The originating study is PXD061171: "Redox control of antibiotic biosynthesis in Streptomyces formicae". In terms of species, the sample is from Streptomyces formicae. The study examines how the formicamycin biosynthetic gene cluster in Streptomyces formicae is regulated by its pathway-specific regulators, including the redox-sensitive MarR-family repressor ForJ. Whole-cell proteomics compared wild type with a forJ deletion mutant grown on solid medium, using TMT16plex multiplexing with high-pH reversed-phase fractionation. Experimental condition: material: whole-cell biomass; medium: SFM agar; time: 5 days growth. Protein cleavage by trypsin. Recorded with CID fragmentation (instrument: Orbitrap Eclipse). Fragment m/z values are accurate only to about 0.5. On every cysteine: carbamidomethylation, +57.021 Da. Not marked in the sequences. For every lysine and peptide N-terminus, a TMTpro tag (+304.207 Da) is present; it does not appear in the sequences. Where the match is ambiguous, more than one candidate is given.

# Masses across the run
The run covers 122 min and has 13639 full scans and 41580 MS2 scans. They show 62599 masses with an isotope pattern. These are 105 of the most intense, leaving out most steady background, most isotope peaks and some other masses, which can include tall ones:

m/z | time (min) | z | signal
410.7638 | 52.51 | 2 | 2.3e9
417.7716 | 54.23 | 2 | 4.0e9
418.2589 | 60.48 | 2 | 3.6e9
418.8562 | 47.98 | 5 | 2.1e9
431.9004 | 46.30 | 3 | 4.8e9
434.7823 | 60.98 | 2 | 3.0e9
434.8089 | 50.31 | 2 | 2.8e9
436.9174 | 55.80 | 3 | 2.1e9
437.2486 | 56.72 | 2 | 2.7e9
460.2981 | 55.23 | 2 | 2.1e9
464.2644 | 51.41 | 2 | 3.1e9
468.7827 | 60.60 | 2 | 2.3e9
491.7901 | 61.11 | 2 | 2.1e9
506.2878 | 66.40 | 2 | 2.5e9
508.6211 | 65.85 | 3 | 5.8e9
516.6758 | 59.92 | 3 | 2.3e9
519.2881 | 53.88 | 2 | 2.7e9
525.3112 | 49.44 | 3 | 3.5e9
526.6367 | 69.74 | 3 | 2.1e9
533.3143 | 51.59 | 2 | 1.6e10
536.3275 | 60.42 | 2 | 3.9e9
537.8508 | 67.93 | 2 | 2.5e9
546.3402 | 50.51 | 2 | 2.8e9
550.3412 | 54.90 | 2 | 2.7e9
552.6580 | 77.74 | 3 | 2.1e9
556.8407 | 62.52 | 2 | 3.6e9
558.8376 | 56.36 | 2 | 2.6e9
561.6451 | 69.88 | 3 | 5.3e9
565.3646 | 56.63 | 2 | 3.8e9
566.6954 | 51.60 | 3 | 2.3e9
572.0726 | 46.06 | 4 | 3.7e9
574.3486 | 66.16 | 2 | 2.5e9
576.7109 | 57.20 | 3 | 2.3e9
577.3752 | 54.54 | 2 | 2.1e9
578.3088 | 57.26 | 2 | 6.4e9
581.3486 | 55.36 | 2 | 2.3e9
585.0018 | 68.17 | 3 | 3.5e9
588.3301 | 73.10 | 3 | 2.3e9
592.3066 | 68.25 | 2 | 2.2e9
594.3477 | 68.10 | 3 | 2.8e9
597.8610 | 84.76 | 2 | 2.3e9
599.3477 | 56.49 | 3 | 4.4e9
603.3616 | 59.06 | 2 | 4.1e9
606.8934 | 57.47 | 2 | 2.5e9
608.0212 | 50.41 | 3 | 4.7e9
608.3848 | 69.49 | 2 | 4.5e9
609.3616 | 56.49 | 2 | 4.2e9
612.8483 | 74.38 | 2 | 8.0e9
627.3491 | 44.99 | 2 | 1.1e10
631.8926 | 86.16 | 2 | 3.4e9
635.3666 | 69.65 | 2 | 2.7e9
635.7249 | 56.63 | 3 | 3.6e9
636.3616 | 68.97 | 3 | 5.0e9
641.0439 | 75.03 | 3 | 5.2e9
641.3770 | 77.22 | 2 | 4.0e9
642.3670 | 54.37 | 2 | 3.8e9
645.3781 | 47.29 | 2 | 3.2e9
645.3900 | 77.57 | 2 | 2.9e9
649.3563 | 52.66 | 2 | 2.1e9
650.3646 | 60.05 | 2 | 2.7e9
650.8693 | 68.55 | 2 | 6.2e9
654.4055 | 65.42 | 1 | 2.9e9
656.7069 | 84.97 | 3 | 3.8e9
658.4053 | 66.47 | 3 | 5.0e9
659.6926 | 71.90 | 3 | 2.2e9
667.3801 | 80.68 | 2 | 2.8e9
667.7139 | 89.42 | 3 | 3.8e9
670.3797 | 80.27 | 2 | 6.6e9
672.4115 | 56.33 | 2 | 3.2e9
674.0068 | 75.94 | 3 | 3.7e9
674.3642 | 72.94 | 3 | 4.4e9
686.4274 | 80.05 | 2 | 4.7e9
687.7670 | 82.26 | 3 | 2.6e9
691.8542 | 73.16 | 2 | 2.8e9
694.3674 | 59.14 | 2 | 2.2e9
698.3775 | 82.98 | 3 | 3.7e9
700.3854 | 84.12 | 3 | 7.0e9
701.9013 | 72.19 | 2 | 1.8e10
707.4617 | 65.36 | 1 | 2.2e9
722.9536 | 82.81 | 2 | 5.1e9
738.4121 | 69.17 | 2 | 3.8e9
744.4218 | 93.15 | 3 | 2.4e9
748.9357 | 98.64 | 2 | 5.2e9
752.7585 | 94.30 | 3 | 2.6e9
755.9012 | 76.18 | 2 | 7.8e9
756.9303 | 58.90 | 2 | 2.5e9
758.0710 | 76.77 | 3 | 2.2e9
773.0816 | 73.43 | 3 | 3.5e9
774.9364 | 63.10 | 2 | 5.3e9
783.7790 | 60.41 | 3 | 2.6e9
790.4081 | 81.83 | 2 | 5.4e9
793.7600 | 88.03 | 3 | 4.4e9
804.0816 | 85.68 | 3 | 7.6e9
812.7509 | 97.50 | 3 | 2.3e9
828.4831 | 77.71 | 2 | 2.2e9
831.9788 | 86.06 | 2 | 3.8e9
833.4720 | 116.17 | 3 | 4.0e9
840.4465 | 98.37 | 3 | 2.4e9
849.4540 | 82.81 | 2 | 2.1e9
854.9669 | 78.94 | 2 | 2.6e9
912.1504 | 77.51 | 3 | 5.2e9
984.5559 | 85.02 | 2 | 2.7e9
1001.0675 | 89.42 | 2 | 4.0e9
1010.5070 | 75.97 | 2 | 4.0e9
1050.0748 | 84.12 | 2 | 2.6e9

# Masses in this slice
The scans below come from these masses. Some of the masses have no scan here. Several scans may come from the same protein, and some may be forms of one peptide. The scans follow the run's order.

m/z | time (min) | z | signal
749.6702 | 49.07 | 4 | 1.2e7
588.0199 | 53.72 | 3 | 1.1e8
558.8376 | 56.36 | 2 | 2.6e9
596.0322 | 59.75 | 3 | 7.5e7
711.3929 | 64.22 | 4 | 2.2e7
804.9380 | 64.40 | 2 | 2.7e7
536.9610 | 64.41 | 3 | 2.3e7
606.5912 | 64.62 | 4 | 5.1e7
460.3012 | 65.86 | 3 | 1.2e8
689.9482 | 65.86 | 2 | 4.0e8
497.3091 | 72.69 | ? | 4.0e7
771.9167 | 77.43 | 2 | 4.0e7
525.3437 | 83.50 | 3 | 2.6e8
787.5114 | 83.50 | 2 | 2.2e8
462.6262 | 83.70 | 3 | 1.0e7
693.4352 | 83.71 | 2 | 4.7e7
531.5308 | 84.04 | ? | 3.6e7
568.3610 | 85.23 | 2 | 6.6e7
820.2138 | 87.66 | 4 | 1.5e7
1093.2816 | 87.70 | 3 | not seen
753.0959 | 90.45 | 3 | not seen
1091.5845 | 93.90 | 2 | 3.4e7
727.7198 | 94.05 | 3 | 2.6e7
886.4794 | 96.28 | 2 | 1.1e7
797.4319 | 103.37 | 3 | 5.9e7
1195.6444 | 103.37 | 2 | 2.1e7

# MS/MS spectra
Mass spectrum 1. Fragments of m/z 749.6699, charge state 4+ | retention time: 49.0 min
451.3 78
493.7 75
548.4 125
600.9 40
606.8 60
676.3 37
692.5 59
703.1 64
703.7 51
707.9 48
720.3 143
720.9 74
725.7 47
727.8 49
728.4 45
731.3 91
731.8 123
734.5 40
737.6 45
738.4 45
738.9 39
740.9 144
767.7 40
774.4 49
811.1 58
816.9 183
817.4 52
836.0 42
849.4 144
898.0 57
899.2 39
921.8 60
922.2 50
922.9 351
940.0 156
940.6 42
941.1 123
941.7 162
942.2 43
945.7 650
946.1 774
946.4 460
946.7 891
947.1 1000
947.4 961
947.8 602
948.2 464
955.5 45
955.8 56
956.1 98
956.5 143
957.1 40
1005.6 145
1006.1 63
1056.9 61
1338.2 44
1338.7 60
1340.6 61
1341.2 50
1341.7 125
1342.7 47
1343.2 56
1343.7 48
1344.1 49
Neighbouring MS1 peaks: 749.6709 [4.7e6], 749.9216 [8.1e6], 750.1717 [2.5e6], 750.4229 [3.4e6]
Proposed sequence: GGEQPGRPELNAPSTSTEKK (confidence 0.90)
Protein: Mesaconyl-CoA hydratase (KY5_6784c, A0A291QJP7)
Labelled peaks: y1 = 451.3 | y10++ = 836.0 | y13++ = 1005.6 | y17+++ = 816.9 | b3 = 548.4 | b4 = 676.3 | b11++ = 720.3 | b16++ = 941.7 | b19+++ = 849.4

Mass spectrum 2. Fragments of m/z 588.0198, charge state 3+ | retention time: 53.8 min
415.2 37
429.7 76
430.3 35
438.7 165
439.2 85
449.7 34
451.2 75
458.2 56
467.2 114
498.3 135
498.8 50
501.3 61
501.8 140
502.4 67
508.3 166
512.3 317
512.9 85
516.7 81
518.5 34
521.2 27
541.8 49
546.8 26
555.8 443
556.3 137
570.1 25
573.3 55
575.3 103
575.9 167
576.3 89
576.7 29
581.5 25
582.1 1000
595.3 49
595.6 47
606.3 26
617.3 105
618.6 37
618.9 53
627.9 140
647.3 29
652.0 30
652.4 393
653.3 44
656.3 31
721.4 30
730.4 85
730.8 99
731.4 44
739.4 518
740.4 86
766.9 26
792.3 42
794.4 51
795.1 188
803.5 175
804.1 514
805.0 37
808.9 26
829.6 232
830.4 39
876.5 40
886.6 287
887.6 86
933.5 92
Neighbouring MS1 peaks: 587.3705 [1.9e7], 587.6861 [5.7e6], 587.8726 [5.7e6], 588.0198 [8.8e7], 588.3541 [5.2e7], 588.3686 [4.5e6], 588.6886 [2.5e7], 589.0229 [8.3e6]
Proposed sequence: NVVLVGHSGSGK (confidence 0.99)
Protein: Translation elongation factor G-related protein (KY5_1312, A0A291Q3J0)
Labelled peaks: y1 = 451.2 | y2 = 508.3 | y3 = 595.3 | y4 = 652.4 | y5 = 739.4 | y6 = 876.5 | y6++ = 438.7 | y7 = 933.5 | y7++ = 467.2 | y8++ = 516.7 | y9++ = 573.3 | b3 = 617.3 | b4 = 730.4 | b5 = 829.6 | b6 = 886.6 | b7++ = 512.3 | b8++ = 555.8 | b10++ = 627.9 | y5-H2O = 721.4 | b2-NH3 = 501.3 | b9-H2O++ = 575.3 | parent-H2O+++ = 582.1 | y4 iso1 = 653.3 | y5 iso1 = 740.4 | b5 iso1 = 830.4 | b6 iso1 = 887.6

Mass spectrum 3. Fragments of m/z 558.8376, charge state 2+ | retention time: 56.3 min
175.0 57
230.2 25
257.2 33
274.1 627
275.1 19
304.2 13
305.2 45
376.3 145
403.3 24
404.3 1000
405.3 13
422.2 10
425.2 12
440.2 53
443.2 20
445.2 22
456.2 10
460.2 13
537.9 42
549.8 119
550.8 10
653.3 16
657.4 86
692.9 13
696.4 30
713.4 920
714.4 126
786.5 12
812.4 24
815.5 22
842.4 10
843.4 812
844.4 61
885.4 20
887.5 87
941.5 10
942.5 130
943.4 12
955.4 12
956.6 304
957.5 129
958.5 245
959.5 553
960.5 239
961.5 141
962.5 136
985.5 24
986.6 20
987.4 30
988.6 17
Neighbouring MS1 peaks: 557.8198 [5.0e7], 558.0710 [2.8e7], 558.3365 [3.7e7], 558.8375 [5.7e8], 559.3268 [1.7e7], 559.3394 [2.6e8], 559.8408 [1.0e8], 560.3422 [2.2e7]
Proposed sequence: VPGVGEVR (confidence 0.98)
Protein: Putative secreted protein (KY5_1774c, A0A291Q5B0)
Labelled peaks: y1 = 175.0 | y2 = 274.1 | y3 = 403.3 | y7 = 713.4 | b1 = 404.3 | b4 = 657.4 | b6 = 843.4 | b7 = 942.5 | y2-NH3 = 257.2 | y4-NH3 = 443.2 | a1 = 376.3 | a6 = 815.5 | parent-H2O++ = 549.8 | b1 iso1 = 405.3 | b6 iso1 = 844.4 | b7 iso1 = 943.4

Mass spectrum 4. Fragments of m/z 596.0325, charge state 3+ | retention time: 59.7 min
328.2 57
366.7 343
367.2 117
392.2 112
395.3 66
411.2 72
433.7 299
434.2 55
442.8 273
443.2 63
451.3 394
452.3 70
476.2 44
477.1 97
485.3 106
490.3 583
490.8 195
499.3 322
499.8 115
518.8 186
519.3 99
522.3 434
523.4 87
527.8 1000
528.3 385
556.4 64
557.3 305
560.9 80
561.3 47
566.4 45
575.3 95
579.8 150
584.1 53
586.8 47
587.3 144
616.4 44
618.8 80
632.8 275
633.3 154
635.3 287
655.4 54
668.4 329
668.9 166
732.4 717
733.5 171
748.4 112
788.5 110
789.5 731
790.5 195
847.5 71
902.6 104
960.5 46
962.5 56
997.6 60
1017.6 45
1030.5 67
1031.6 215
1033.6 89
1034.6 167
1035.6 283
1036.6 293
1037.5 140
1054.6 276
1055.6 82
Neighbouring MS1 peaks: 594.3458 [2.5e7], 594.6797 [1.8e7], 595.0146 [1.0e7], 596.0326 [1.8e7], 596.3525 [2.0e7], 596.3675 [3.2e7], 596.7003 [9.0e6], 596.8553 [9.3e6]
Proposed sequence: NHVGATLGPIAK (confidence 0.99)
Protein: Acetyl-coenzyme A synthetase (acsA, A0A291QD06)
Labelled peaks: y1 = 451.3 | y2 = 522.3 | y3 = 635.3 | y4 = 732.4 | y4++ = 366.7 | y5 = 789.5 | y5++ = 395.3 | y6 = 902.6 | y9++ = 566.4 | b2 = 556.4 | b3 = 655.4 | b3++ = 328.2 | b5++ = 392.2 | b6++ = 442.8 | b7 = 997.6 | b7++ = 499.3 | b8 = 1054.6 | b8++ = 527.8 | b10++ = 632.8 | b11++ = 668.4 | b6-H2O++ = 433.7 | b7-H2O++ = 490.3 | b8-H2O = 1036.6 | b8-H2O++ = 518.8 | a2 = 528.3 | y1 iso1 = 452.3 | y2 iso1 = 523.4 | y4 iso1 = 733.5 | y5 iso1 = 790.5 | b8-H2O iso1 = 1037.5 | b8 iso1 = 1055.6

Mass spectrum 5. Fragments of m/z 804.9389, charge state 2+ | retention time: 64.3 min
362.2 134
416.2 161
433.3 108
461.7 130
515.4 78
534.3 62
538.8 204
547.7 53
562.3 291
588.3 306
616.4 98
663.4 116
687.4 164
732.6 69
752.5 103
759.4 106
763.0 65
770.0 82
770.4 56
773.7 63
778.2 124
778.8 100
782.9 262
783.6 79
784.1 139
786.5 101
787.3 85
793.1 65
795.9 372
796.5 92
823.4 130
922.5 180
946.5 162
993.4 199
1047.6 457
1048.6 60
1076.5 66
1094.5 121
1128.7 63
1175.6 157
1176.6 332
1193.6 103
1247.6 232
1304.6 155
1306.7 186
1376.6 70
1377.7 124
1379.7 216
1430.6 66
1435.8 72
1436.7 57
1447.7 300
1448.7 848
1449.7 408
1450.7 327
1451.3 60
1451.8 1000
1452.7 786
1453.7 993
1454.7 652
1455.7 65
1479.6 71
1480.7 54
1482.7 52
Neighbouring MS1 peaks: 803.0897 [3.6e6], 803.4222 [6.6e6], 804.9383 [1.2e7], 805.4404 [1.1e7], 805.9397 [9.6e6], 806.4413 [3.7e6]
Proposed sequence: GAETCVATVIAGR (confidence 0.99)
Protein: Aminodeoxyfutalosine deaminase/Imidazolonepropionase-like composite domain-containing protein (KY5_4698, A0A291QDX5)
Labelled peaks: y4 = 416.2 | y5 = 515.4 | y6 = 616.4 | y7 = 687.4 | y8 = 786.5 | y9 = 946.5 | y10 = 1047.6 | y11 = 1176.6 | y12 = 1247.6 | b1 = 362.2 | b2 = 433.3 | b3 = 562.3 | b4 = 663.4 | b5 = 823.4 | b6 = 922.5 | b7 = 993.4 | b8 = 1094.5 | b9 = 1193.6 | b10 = 1306.7 | b11 = 1377.7 | b8-H2O = 1076.5 | b9-H2O = 1175.6 | a3 = 534.3 | parent-H2O++ = 795.9 | y10 iso1 = 1048.6

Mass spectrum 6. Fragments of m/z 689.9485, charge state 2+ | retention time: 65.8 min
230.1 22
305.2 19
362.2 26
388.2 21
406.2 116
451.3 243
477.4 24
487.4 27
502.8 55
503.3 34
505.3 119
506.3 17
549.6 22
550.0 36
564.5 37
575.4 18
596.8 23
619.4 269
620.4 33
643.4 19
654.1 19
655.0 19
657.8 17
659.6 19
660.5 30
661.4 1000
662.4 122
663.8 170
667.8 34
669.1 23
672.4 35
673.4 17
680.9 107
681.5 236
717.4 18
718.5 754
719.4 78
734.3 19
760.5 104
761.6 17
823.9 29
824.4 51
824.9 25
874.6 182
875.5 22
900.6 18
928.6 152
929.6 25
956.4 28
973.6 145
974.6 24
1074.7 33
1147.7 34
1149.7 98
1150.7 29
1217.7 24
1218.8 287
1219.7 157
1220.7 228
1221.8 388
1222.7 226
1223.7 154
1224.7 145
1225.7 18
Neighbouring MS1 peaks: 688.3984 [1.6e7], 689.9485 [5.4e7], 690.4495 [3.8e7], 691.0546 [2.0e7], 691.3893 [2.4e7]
Proposed sequence: TVNVPLK (confidence 0.99)
Protein: Putative secreted protein (KY5_1774c, A0A291Q5B0)
Labelled peaks: y1 = 451.3 | y2 = 564.5 | y3 = 661.4 | y4 = 760.5 | y5 = 874.6 | y6 = 973.6 | b1 = 406.2 | b2 = 505.3 | b3 = 619.4 | b4 = 718.5 | b6 = 928.6 | a2 = 477.4 | parent-H2O++ = 680.9 | b2 iso1 = 506.3 | b3 iso1 = 620.4 | y3 iso1 = 662.4 | b4 iso1 = 719.4 | y4 iso1 = 761.6 | y5 iso1 = 875.5 | b6 iso1 = 929.6 | y6 iso1 = 974.6

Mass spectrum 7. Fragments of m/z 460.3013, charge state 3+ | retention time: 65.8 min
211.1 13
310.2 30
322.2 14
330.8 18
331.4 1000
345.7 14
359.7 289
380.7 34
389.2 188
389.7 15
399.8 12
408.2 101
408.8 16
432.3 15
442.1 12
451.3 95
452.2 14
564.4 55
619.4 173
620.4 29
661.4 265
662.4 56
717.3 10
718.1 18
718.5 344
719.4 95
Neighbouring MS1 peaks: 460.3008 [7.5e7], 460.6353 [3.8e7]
The same neutral mass as scan 6, at another charge and at about the same time. The peaks in common include that scan's b3, b4, y1, y2 and y3.
Proposed sequence: TVNVPLK (confidence 0.99)
Protein: Putative secreted protein (KY5_1774c, A0A291Q5B0)
Labelled peaks: y1 = 451.3 | y2 = 564.4 | y3 = 661.4 | y3++ = 331.4 | y4++ = 380.7 | b3 = 619.4 | b3++ = 310.2 | b4 = 718.5 | b4++ = 359.7 | b5++ = 408.2 | y1 iso1 = 452.2 | b3 iso1 = 620.4 | y3 iso1 = 662.4 | b4 iso1 = 719.4

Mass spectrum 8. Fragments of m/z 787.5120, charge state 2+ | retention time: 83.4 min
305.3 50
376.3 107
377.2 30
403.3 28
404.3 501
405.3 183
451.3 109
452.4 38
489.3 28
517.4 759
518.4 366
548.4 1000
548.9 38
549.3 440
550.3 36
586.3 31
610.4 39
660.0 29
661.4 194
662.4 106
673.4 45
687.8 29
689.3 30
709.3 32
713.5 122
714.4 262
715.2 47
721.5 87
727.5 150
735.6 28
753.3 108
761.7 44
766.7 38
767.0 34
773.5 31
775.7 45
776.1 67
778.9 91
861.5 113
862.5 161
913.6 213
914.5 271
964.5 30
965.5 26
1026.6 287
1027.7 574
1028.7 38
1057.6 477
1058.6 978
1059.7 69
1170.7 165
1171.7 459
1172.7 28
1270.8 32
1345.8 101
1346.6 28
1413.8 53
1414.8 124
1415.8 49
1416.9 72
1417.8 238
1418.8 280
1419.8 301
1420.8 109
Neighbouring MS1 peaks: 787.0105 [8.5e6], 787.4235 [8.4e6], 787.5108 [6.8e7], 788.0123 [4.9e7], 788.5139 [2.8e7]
Proposed sequence: VLPVAELPK (confidence 0.99)
Protein: Acetyl-coenzyme A synthetase (acsA, A0A291QD06)
Labelled peaks: y1 = 451.3 | y2 = 548.4 | y3 = 661.4 | y5 = 861.5 | y7 = 1057.6 | y8 = 1170.7 | b1 = 404.3 | b2 = 517.4 | b4 = 713.5 | b6 = 913.6 | b7 = 1026.6 | y4-NH3 = 773.5 | a1 = 376.3 | a2 = 489.3 | b1 iso1 = 405.3 | y1 iso1 = 452.4 | y3 iso1 = 662.4

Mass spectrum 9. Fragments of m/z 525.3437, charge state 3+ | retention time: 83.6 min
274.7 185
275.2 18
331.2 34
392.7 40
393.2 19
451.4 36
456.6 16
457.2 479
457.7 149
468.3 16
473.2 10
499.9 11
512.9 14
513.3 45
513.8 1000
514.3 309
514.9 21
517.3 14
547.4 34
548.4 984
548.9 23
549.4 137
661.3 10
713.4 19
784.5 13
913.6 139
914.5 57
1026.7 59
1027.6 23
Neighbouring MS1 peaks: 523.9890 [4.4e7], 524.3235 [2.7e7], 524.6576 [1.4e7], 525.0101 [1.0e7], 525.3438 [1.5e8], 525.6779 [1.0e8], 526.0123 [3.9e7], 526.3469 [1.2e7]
The same neutral mass as scan 8, at another charge and at about the same time. Shared peaks include scan 8's b2, b6, b7, y1 and y2.
Proposed sequence: VLPVAELPK (confidence 0.99)
Protein: Acetyl-coenzyme A synthetase (acsA, A0A291QD06)
Labelled peaks: y1 = 451.4 | y2 = 548.4 | y2++ = 274.7 | y3++ = 331.2 | b2 = 517.3 | b5 = 784.5 | b5++ = 392.7 | b6 = 913.6 | b6++ = 457.2 | b7 = 1026.7 | b7++ = 513.8 | b6 iso1 = 914.5 | b7 iso1 = 1027.6

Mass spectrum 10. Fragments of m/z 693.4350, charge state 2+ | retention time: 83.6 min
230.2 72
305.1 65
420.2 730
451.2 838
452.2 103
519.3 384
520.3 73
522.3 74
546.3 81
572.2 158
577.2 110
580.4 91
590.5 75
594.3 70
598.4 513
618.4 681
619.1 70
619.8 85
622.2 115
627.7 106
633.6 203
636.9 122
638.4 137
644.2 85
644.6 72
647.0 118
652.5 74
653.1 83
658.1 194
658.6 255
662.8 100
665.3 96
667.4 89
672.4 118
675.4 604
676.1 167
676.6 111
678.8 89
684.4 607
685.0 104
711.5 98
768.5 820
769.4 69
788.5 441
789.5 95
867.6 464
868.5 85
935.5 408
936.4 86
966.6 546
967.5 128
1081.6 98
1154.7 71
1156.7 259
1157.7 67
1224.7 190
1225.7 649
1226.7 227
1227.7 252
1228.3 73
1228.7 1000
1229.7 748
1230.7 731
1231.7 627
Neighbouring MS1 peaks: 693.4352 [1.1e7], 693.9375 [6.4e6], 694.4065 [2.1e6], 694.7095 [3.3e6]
Proposed sequence: DVVGLFK (confidence 0.99)
Protein: Protein often found in Actinomycetes clustered with signal peptidase and/or RNaseHII (KY5_5785, A0A291QH84)
Labelled peaks: y1 = 451.2 | y2 = 598.4 | y3 = 711.5 | y4 = 768.5 | y5 = 867.6 | y6 = 966.6 | b1 = 420.2 | b2 = 519.3 | b3 = 618.4 | b4 = 675.4 | b5 = 788.5 | b6 = 935.5 | y2-H2O = 580.4 | a3 = 590.5 | parent-H2O++ = 684.4 | y1 iso1 = 452.2 | b2 iso1 = 520.3 | y4 iso1 = 769.4 | b5 iso1 = 789.5 | y5 iso1 = 868.5 | b6 iso1 = 936.4 | y6 iso1 = 967.5

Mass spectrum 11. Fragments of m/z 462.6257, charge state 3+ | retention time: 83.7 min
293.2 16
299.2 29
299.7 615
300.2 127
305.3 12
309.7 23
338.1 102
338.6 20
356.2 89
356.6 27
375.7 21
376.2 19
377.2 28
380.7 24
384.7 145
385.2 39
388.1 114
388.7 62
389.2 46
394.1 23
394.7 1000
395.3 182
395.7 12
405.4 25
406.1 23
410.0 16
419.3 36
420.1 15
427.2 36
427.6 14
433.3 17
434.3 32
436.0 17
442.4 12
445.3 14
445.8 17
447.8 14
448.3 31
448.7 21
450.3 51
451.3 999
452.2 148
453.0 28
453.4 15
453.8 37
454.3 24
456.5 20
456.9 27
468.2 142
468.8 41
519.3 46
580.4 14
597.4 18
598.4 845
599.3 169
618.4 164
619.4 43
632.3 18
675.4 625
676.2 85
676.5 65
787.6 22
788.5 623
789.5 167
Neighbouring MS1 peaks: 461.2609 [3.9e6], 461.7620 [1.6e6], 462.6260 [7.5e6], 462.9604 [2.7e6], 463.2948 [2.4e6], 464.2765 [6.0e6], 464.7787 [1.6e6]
Same neutral mass as scan 10, in a different charge state and at about the same time. Shared peaks include scan 10's b2, b3, b4, b5, y1 and y2.
Proposed sequence: DVVGLFK (confidence 0.99)
Protein: Protein often found in Actinomycetes clustered with signal peptidase and/or RNaseHII (KY5_5785, A0A291QH84)
Labelled peaks: y1 = 451.3 | y2 = 598.4 | y2++ = 299.7 | y3++ = 356.2 | y4++ = 384.7 | b2 = 519.3 | b3 = 618.4 | b4 = 675.4 | b4++ = 338.1 | b5 = 788.5 | b5++ = 394.7 | b6++ = 468.2 | y1 iso1 = 452.2 | y2 iso1 = 599.3 | b3 iso1 = 619.4 | b4 iso1 = 676.2 | b5 iso1 = 789.5

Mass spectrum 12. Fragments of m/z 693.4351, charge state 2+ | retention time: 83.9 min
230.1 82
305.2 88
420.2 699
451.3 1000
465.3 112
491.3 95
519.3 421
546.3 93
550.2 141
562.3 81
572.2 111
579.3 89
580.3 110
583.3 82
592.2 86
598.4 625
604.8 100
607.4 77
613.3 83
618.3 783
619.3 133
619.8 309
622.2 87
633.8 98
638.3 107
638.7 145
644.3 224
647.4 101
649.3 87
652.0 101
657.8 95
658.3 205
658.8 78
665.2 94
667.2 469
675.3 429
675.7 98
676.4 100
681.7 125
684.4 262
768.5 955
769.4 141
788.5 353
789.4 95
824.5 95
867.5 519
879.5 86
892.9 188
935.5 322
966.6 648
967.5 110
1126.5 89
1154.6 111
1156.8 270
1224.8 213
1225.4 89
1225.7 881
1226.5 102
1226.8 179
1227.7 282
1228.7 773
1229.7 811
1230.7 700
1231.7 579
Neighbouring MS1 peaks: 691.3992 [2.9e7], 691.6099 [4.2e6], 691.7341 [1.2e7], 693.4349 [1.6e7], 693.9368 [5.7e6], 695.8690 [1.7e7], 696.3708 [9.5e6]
The same precursor as scan 10 and at about the same time. Recurring here: scan 10's b4, b5, b6, y1, y2, y4, y5 and y6.
Proposed sequence: DVVGLFK (confidence 0.99)
Protein: Protein often found in Actinomycetes clustered with signal peptidase and/or RNaseHII (KY5_5785, A0A291QH84)
Labelled peaks: y1 = 451.3 | y2 = 598.4 | y4 = 768.5 | y5 = 867.5 | y6 = 966.6 | b1 = 420.2 | b2 = 519.3 | b3 = 618.3 | b4 = 675.3 | b5 = 788.5 | b6 = 935.5 | y2-H2O = 580.3 | a2 = 491.3 | a4 = 647.4 | parent-H2O++ = 684.4 | b3 iso1 = 619.3 | y4 iso1 = 769.4 | b5 iso1 = 789.4 | y6 iso1 = 967.5

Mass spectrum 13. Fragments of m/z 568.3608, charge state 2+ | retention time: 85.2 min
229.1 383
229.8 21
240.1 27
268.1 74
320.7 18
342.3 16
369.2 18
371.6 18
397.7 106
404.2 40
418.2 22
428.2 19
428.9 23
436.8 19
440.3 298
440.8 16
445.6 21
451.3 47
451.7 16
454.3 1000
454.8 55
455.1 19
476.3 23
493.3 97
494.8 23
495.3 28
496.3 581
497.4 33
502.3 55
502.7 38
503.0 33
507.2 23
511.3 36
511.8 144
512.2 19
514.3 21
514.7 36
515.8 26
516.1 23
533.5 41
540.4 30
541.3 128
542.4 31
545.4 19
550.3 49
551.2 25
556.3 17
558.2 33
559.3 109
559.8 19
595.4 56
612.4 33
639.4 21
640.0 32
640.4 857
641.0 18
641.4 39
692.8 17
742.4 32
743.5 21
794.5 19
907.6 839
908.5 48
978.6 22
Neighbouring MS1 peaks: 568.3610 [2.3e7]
Proposed sequence: VHVPGLPL (confidence 0.99)
Protein: Putative secreted protein (KY5_1774c, A0A291Q5B0)
Labelled peaks: y2 = 229.1 | y3 = 342.3 | y5 = 496.3 | y6 = 595.4 | b1 = 404.2 | b2 = 541.3 | b3 = 640.4 | b5 = 794.5 | b5++ = 397.7 | b6 = 907.6 | b6++ = 454.3 | a3 = 612.4 | parent-H2O++ = 559.3 | y5 iso1 = 497.4 | b2 iso1 = 542.4 | b6 iso1 = 908.5

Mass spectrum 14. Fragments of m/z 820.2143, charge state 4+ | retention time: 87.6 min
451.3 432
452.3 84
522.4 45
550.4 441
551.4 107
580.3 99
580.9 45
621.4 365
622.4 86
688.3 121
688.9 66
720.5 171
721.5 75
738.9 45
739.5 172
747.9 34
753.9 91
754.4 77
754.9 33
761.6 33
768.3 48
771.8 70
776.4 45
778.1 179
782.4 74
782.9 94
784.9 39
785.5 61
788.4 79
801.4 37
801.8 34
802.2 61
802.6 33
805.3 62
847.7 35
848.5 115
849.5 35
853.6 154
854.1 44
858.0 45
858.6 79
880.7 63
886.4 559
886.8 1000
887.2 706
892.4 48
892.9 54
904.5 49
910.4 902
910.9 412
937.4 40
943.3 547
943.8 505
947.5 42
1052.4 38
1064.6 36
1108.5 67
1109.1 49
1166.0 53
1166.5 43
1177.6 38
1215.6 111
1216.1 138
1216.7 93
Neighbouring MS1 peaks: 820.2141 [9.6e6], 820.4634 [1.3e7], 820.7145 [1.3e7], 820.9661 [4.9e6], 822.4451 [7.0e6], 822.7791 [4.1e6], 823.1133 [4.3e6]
Proposed sequence: TEIIDATESELGGYKDVQVAVK (confidence 0.99)
Protein: Peptide chain release factor 1 (prfA, A0A291QG51)
Labelled peaks: y1 = 451.3 | y2 = 550.4 | y3 = 621.4 | y4 = 720.5 | y5 = 848.5 | y10++ = 858.0 | y11++ = 886.8 | y12++ = 943.3 | y16+++ = 778.1 | b6 = 947.5 | b8 = 1177.6 | b11++ = 753.9 | b12++ = 782.4 | b15++ = 1108.5 | b17++ = 1216.1 | y1 iso1 = 452.3 | y2 iso1 = 551.4 | y3 iso1 = 622.4 | y4 iso1 = 721.5 | y5 iso1 = 849.5

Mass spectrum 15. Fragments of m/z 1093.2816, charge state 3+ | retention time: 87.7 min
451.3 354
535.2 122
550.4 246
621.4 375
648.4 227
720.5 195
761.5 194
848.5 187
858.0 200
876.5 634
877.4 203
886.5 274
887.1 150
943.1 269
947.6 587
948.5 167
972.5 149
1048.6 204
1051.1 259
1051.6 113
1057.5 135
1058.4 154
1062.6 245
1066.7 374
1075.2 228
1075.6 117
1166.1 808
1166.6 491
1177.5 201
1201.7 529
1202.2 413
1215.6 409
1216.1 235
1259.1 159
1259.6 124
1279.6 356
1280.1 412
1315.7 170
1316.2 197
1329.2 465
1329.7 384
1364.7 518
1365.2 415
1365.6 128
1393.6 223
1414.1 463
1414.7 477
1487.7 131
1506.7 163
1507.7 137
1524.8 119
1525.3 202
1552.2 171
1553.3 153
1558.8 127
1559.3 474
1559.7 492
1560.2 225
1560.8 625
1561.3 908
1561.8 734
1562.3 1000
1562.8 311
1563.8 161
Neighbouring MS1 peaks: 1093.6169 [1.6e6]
Same neutral mass as scan 14, at another charge and at about the same time. The peaks in common include scan 14's y1, y2, y3, y4, y5, y10++, y11++ and y12++.
Proposed sequence: TEIIDATESELGGYKDVQVAVK (confidence 0.99)
Protein: Peptide chain release factor 1 (prfA, A0A291QG51)
Labelled peaks: y1 = 451.3 | y2 = 550.4 | y3 = 621.4 | y4 = 720.5 | y5 = 848.5 | y6 = 947.6 | y7 = 1062.6 | y10++ = 858.0 | y11++ = 886.5 | y12++ = 943.1 | y14++ = 1051.1 | y17++ = 1201.7 | y18++ = 1259.1 | y19++ = 1316.2 | b2 = 535.2 | b3 = 648.4 | b4 = 761.5 | b5 = 876.5 | b7 = 1048.6 | b8 = 1177.5 | b10 = 1393.6 | b11 = 1506.7 | b17++ = 1215.6 | b18++ = 1280.1 | b19++ = 1329.2 | b20++ = 1364.7 | b21++ = 1414.7 | b16++ or y16++ = 1166.1 | b5 iso1 = 877.4 | y6 iso1 = 948.5 | b11 iso1 = 1507.7

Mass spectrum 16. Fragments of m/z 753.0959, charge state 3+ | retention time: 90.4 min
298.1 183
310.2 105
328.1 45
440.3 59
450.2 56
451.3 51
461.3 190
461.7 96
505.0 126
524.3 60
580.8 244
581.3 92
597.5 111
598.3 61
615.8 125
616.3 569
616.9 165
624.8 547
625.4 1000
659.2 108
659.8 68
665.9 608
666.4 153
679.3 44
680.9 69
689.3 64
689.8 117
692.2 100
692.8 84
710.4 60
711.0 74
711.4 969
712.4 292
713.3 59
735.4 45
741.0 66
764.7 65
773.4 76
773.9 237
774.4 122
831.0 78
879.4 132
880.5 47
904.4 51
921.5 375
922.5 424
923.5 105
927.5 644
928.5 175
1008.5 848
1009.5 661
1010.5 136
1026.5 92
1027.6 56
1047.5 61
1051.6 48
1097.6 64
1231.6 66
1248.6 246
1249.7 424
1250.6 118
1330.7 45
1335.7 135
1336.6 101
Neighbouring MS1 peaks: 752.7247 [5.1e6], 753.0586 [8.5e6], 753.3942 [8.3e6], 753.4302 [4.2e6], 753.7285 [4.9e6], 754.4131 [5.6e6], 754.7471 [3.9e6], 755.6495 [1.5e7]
Proposed sequence: TVADEIGGIAVPGDASLIVR (confidence 0.90)
Protein: L-fuco-beta-pyranose dehydrogenase (KY5_1552c, A0A291Q474)
Labelled peaks: y7 = 773.4 | y9 = 927.5 | y10 = 1026.5 | y11 = 1097.6 | b8 = 1047.5 | b9++ = 580.8 | b10 = 1231.6 | b10++ = 616.3 | b11 = 1330.7 | b11++ = 665.9 | b16++ = 879.4 | y13-H2O++ = 625.4 | y15-H2O++ = 710.4 | y9 iso1 = 928.5 | y10 iso1 = 1027.6

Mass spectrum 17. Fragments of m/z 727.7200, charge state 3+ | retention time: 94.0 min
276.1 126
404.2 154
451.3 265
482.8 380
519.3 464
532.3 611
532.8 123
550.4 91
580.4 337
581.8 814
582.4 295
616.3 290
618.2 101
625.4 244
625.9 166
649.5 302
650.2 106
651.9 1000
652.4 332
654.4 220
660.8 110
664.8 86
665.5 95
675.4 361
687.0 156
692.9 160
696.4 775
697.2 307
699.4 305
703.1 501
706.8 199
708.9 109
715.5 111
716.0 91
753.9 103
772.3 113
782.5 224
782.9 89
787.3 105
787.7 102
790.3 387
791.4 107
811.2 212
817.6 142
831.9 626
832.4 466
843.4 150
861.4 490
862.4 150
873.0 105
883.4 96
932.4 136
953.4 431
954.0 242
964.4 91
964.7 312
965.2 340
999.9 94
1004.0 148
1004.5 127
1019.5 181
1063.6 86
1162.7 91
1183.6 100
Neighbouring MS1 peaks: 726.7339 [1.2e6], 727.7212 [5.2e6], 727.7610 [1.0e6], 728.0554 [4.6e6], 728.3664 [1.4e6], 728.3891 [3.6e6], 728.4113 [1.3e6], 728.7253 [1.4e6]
Proposed sequence: AADAALFVVSAADGVDGATR (confidence 0.90)
Protein: Translation elongation factor G-related protein (KY5_1312, A0A291Q3J0)
Labelled peaks: y2 = 276.1 | y4 = 404.2 | y5 = 519.3 | y6 = 618.2 | y7 = 675.4 | y8 = 790.3 | y9 = 861.4 | y10 = 932.4 | y11 = 1019.5 | b6 = 817.6 | b8 = 1063.6 | b9 = 1162.7 | b10++ = 625.4 | b12++ = 696.4 | b13++ = 753.9 | b14++ = 782.5 | b15++ = 831.9 | b18++ = 953.4 | b19++ = 1004.0 | y9-H2O = 843.4 | b11-H2O++ = 651.9 | b10-H2O++ or b4-NH3 = 616.3 | y8 iso1 = 791.4 | y9 iso1 = 862.4

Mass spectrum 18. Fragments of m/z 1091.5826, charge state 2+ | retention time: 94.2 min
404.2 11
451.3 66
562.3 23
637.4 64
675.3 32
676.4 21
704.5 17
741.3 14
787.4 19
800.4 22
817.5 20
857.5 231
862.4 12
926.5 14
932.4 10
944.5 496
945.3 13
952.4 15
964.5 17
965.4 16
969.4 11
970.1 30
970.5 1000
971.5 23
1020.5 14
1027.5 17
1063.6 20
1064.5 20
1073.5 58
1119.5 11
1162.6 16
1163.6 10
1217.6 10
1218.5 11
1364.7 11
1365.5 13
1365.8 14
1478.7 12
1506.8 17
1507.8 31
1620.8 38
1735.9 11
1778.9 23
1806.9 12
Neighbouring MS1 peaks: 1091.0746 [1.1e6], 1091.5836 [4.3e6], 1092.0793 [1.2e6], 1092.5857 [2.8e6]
Proposed sequence: AADAALFVVSAADGVDGATR via the M+1 peak (confidence 0.90)
Protein: Translation elongation factor G-related protein (KY5_1312, A0A291Q3J0)
Labelled peaks: y4 = 404.2 | y7 = 675.3 | b3 = 562.3 | b6 = 817.5 | b7 = 964.5 | b8 = 1063.6 | b13 = 1506.8 | b6-NH3 = 800.4

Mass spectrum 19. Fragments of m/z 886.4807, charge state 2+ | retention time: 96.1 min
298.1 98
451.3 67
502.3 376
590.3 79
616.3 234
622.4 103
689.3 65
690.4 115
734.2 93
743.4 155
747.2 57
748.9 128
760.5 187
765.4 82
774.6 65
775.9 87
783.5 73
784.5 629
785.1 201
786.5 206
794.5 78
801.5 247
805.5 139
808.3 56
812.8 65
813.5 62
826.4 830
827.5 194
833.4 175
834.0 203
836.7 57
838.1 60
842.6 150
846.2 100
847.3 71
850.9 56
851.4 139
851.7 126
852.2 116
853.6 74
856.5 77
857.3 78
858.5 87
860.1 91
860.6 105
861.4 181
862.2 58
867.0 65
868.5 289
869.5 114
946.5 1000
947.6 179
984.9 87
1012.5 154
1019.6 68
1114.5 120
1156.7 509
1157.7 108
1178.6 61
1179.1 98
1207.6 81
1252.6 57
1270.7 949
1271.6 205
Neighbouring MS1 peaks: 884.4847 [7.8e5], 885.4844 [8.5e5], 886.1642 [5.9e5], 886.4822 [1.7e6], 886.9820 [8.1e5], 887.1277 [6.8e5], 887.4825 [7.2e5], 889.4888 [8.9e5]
Proposed sequence: VLGSVGEPINPEAW (confidence 0.80)
Protein: Acetyl-coenzyme A synthetase (acsA, A0A291QD06), if the peptide is right
Labelled peaks: y4 = 502.3 | y5 = 616.3 | y7 = 826.4 | y9 = 1012.5 | b5 = 760.5 | b7 = 946.5 | b9 = 1156.7 | b10 = 1270.7 | y7-H2O = 808.3 | b10-H2O = 1252.6 | y7 iso1 = 827.5 | b7 iso1 = 947.6 | b9 iso1 = 1157.7 | b10 iso1 = 1271.6

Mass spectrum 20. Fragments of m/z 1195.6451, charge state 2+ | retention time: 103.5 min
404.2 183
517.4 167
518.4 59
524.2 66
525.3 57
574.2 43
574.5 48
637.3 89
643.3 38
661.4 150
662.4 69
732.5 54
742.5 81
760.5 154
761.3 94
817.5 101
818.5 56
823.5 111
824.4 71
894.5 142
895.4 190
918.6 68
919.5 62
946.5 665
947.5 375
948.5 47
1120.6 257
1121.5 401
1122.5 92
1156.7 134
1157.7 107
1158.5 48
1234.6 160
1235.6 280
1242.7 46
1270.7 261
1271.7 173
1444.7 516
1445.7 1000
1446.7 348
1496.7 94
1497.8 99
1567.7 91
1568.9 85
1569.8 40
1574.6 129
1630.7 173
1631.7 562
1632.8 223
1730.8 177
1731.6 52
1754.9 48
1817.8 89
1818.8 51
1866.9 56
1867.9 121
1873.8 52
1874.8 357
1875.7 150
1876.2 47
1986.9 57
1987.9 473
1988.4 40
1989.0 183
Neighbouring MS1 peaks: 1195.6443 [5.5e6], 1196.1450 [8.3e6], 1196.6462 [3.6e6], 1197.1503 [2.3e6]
Proposed sequence: VLGSVGEPINPEAWIWYR (confidence 0.99)
Protein: Acetyl-coenzyme A synthetase (acsA, A0A291QD06)
Labelled peaks: y3 = 524.2 | y4 = 637.3 | y5 = 823.5 | y6 = 894.5 | y8 = 1120.6 | y9 = 1234.6 | y11 = 1444.7 | y13 = 1630.7 | y16 = 1873.8 | y17 = 1986.9 | b1 = 404.2 | b2 = 517.4 | b3 = 574.5 | b4 = 661.4 | b5 = 760.5 | b6 = 817.5 | b7 = 946.5 | b9 = 1156.7 | b10 = 1270.7 | b12 = 1496.7 | b13 = 1567.7 | b15 = 1866.9 | b4-H2O = 643.3 | b5-H2O = 742.5 | a5 = 732.5 | a7 = 918.6 | a10 = 1242.7 | b2 iso1 = 518.4 | b4 iso1 = 662.4 | b6 iso1 = 818.5 | y5 iso1 = 824.4 | b7 iso1 = 947.5 | b9 iso1 = 1157.7 | b10 iso1 = 1271.7 | b12 iso1 = 1497.8 | b13 iso1 = 1568.9

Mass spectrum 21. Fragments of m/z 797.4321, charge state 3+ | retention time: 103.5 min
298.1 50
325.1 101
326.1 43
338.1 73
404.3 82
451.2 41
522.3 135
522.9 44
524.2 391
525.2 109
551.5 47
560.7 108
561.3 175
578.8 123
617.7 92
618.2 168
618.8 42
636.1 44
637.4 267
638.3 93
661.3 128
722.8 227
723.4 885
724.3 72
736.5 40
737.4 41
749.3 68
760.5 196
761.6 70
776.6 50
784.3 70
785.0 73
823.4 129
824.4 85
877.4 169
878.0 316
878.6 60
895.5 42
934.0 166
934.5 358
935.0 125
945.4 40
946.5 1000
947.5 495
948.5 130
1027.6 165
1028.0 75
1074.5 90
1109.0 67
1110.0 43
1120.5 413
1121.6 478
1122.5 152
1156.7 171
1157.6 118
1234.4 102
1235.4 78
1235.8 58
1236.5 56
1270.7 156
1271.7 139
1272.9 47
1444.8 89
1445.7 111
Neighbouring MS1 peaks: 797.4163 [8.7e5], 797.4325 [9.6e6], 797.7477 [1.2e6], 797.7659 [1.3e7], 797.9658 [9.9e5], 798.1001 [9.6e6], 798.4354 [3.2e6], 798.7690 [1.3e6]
Same neutral mass as scan 20, at another charge and at about the same time. Shared peaks include that scan's b9, b10, y3, y4, y5, y8, y9 and y11.
Proposed sequence: VLGSVGEPINPEAWIWYR (confidence 0.99)
Protein: Acetyl-coenzyme A synthetase (acsA, A0A291QD06)
Labelled peaks: y2 = 338.1 | y3 = 524.2 | y4 = 637.4 | y5 = 823.4 | y8 = 1120.5 | y8++ = 561.3 | y9 = 1234.4 | y9++ = 618.2 | y11 = 1444.8 | y11++ = 722.8 | b1 = 404.3 | b4 = 661.3 | b5 = 760.5 | b7 = 946.5 | b8++ = 522.3 | b9 = 1156.7 | b9++ = 578.8 | b10 = 1270.7 | b10++ = 636.1 | b14++ = 878.0 | b15++ = 934.5 | b17++ = 1109.0 | y3 iso1 = 525.2 | y4 iso1 = 638.3 | b5 iso1 = 761.6 | y5 iso1 = 824.4 | b7 iso1 = 947.5 | b9 iso1 = 1157.6 | y9 iso1 = 1235.4 | b10 iso1 = 1271.7

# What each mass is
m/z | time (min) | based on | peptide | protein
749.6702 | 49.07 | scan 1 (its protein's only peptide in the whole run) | GGEQPGRPELNAPSTSTEKK | Mesaconyl-CoA hydratase (A0A291QJP7) (rests on one peptide)
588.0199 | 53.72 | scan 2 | NVVLVGHSGSGK | Translation elongation factor G-related protein (A0A291Q3J0)
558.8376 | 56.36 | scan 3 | VPGVGEVR | Putative secreted protein (A0A291Q5B0)
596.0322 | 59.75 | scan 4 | NHVGATLGPIAK | acsA
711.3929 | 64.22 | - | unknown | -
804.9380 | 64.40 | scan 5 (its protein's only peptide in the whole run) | GAETCVATVIAGR | Aminodeoxyfutalosine deaminase/Imidazolonepropionase-like composite domain-containing protein (A0A291QDX5) (rests on one peptide)
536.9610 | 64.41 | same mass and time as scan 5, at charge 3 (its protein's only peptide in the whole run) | GAETCVATVIAGR | Aminodeoxyfutalosine deaminase/Imidazolonepropionase-like composite domain-containing protein (A0A291QDX5) (rests on one peptide)
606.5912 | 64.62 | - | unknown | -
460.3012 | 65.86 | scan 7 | TVNVPLK | Putative secreted protein (A0A291Q5B0)
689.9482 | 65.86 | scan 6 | TVNVPLK | Putative secreted protein (A0A291Q5B0)
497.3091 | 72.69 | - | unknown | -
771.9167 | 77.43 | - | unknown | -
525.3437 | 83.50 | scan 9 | VLPVAELPK | acsA
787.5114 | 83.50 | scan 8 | VLPVAELPK | acsA
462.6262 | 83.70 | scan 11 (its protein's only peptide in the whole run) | DVVGLFK | Protein often found in Actinomycetes clustered with signal peptidase and/or RNaseHII (A0A291QH84) (rests on one peptide)
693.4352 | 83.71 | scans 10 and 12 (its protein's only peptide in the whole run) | DVVGLFK | Protein often found in Actinomycetes clustered with signal peptidase and/or RNaseHII (A0A291QH84) (rests on one peptide)
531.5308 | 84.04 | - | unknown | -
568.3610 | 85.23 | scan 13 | VHVPGLPL | Putative secreted protein (A0A291Q5B0)
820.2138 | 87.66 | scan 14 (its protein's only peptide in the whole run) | TEIIDATESELGGYKDVQVAVK | prfA (rests on one peptide)
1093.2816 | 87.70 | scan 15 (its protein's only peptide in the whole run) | TEIIDATESELGGYKDVQVAVK | prfA (rests on one peptide)
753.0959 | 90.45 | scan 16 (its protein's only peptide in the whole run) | TVADEIGGIAVPGDASLIVR | L-fuco-beta-pyranose dehydrogenase (A0A291Q474) (rests on one peptide)
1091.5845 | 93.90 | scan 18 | AADAALFVVSAADGVDGATR via the M+1 peak | Translation elongation factor G-related protein (A0A291Q3J0)
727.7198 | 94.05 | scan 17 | AADAALFVVSAADGVDGATR | Translation elongation factor G-related protein (A0A291Q3J0)
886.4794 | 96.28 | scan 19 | VLGSVGEPINPEAW (uncertain) | acsA, if the peptide is right
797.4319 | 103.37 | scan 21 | VLGSVGEPINPEAWIWYR | acsA
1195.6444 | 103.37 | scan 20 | VLGSVGEPINPEAWIWYR | acsA

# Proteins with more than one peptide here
- Scans 2, 17 and 18: 2 peptides of Translation elongation factor G-related protein (KY5_1312, A0A291Q3J0). These scans cover residues 26-37 and 112-131 of its 732 residues.
- Scans 3, 6, 7 and 13: 3 peptides of Putative secreted protein (KY5_1774c, A0A291Q5B0). These scans cover residues 60-66, 126-133 and 183-190 of its 305 residues.
- Scans 4, 8, 9, 20 and 21: 3 peptides of Acetyl-coenzyme A synthetase (acsA, A0A291QD06). These scans cover residues 383-400, 583-594 and 598-606 of its 652 residues. Scan 19 may belong here too.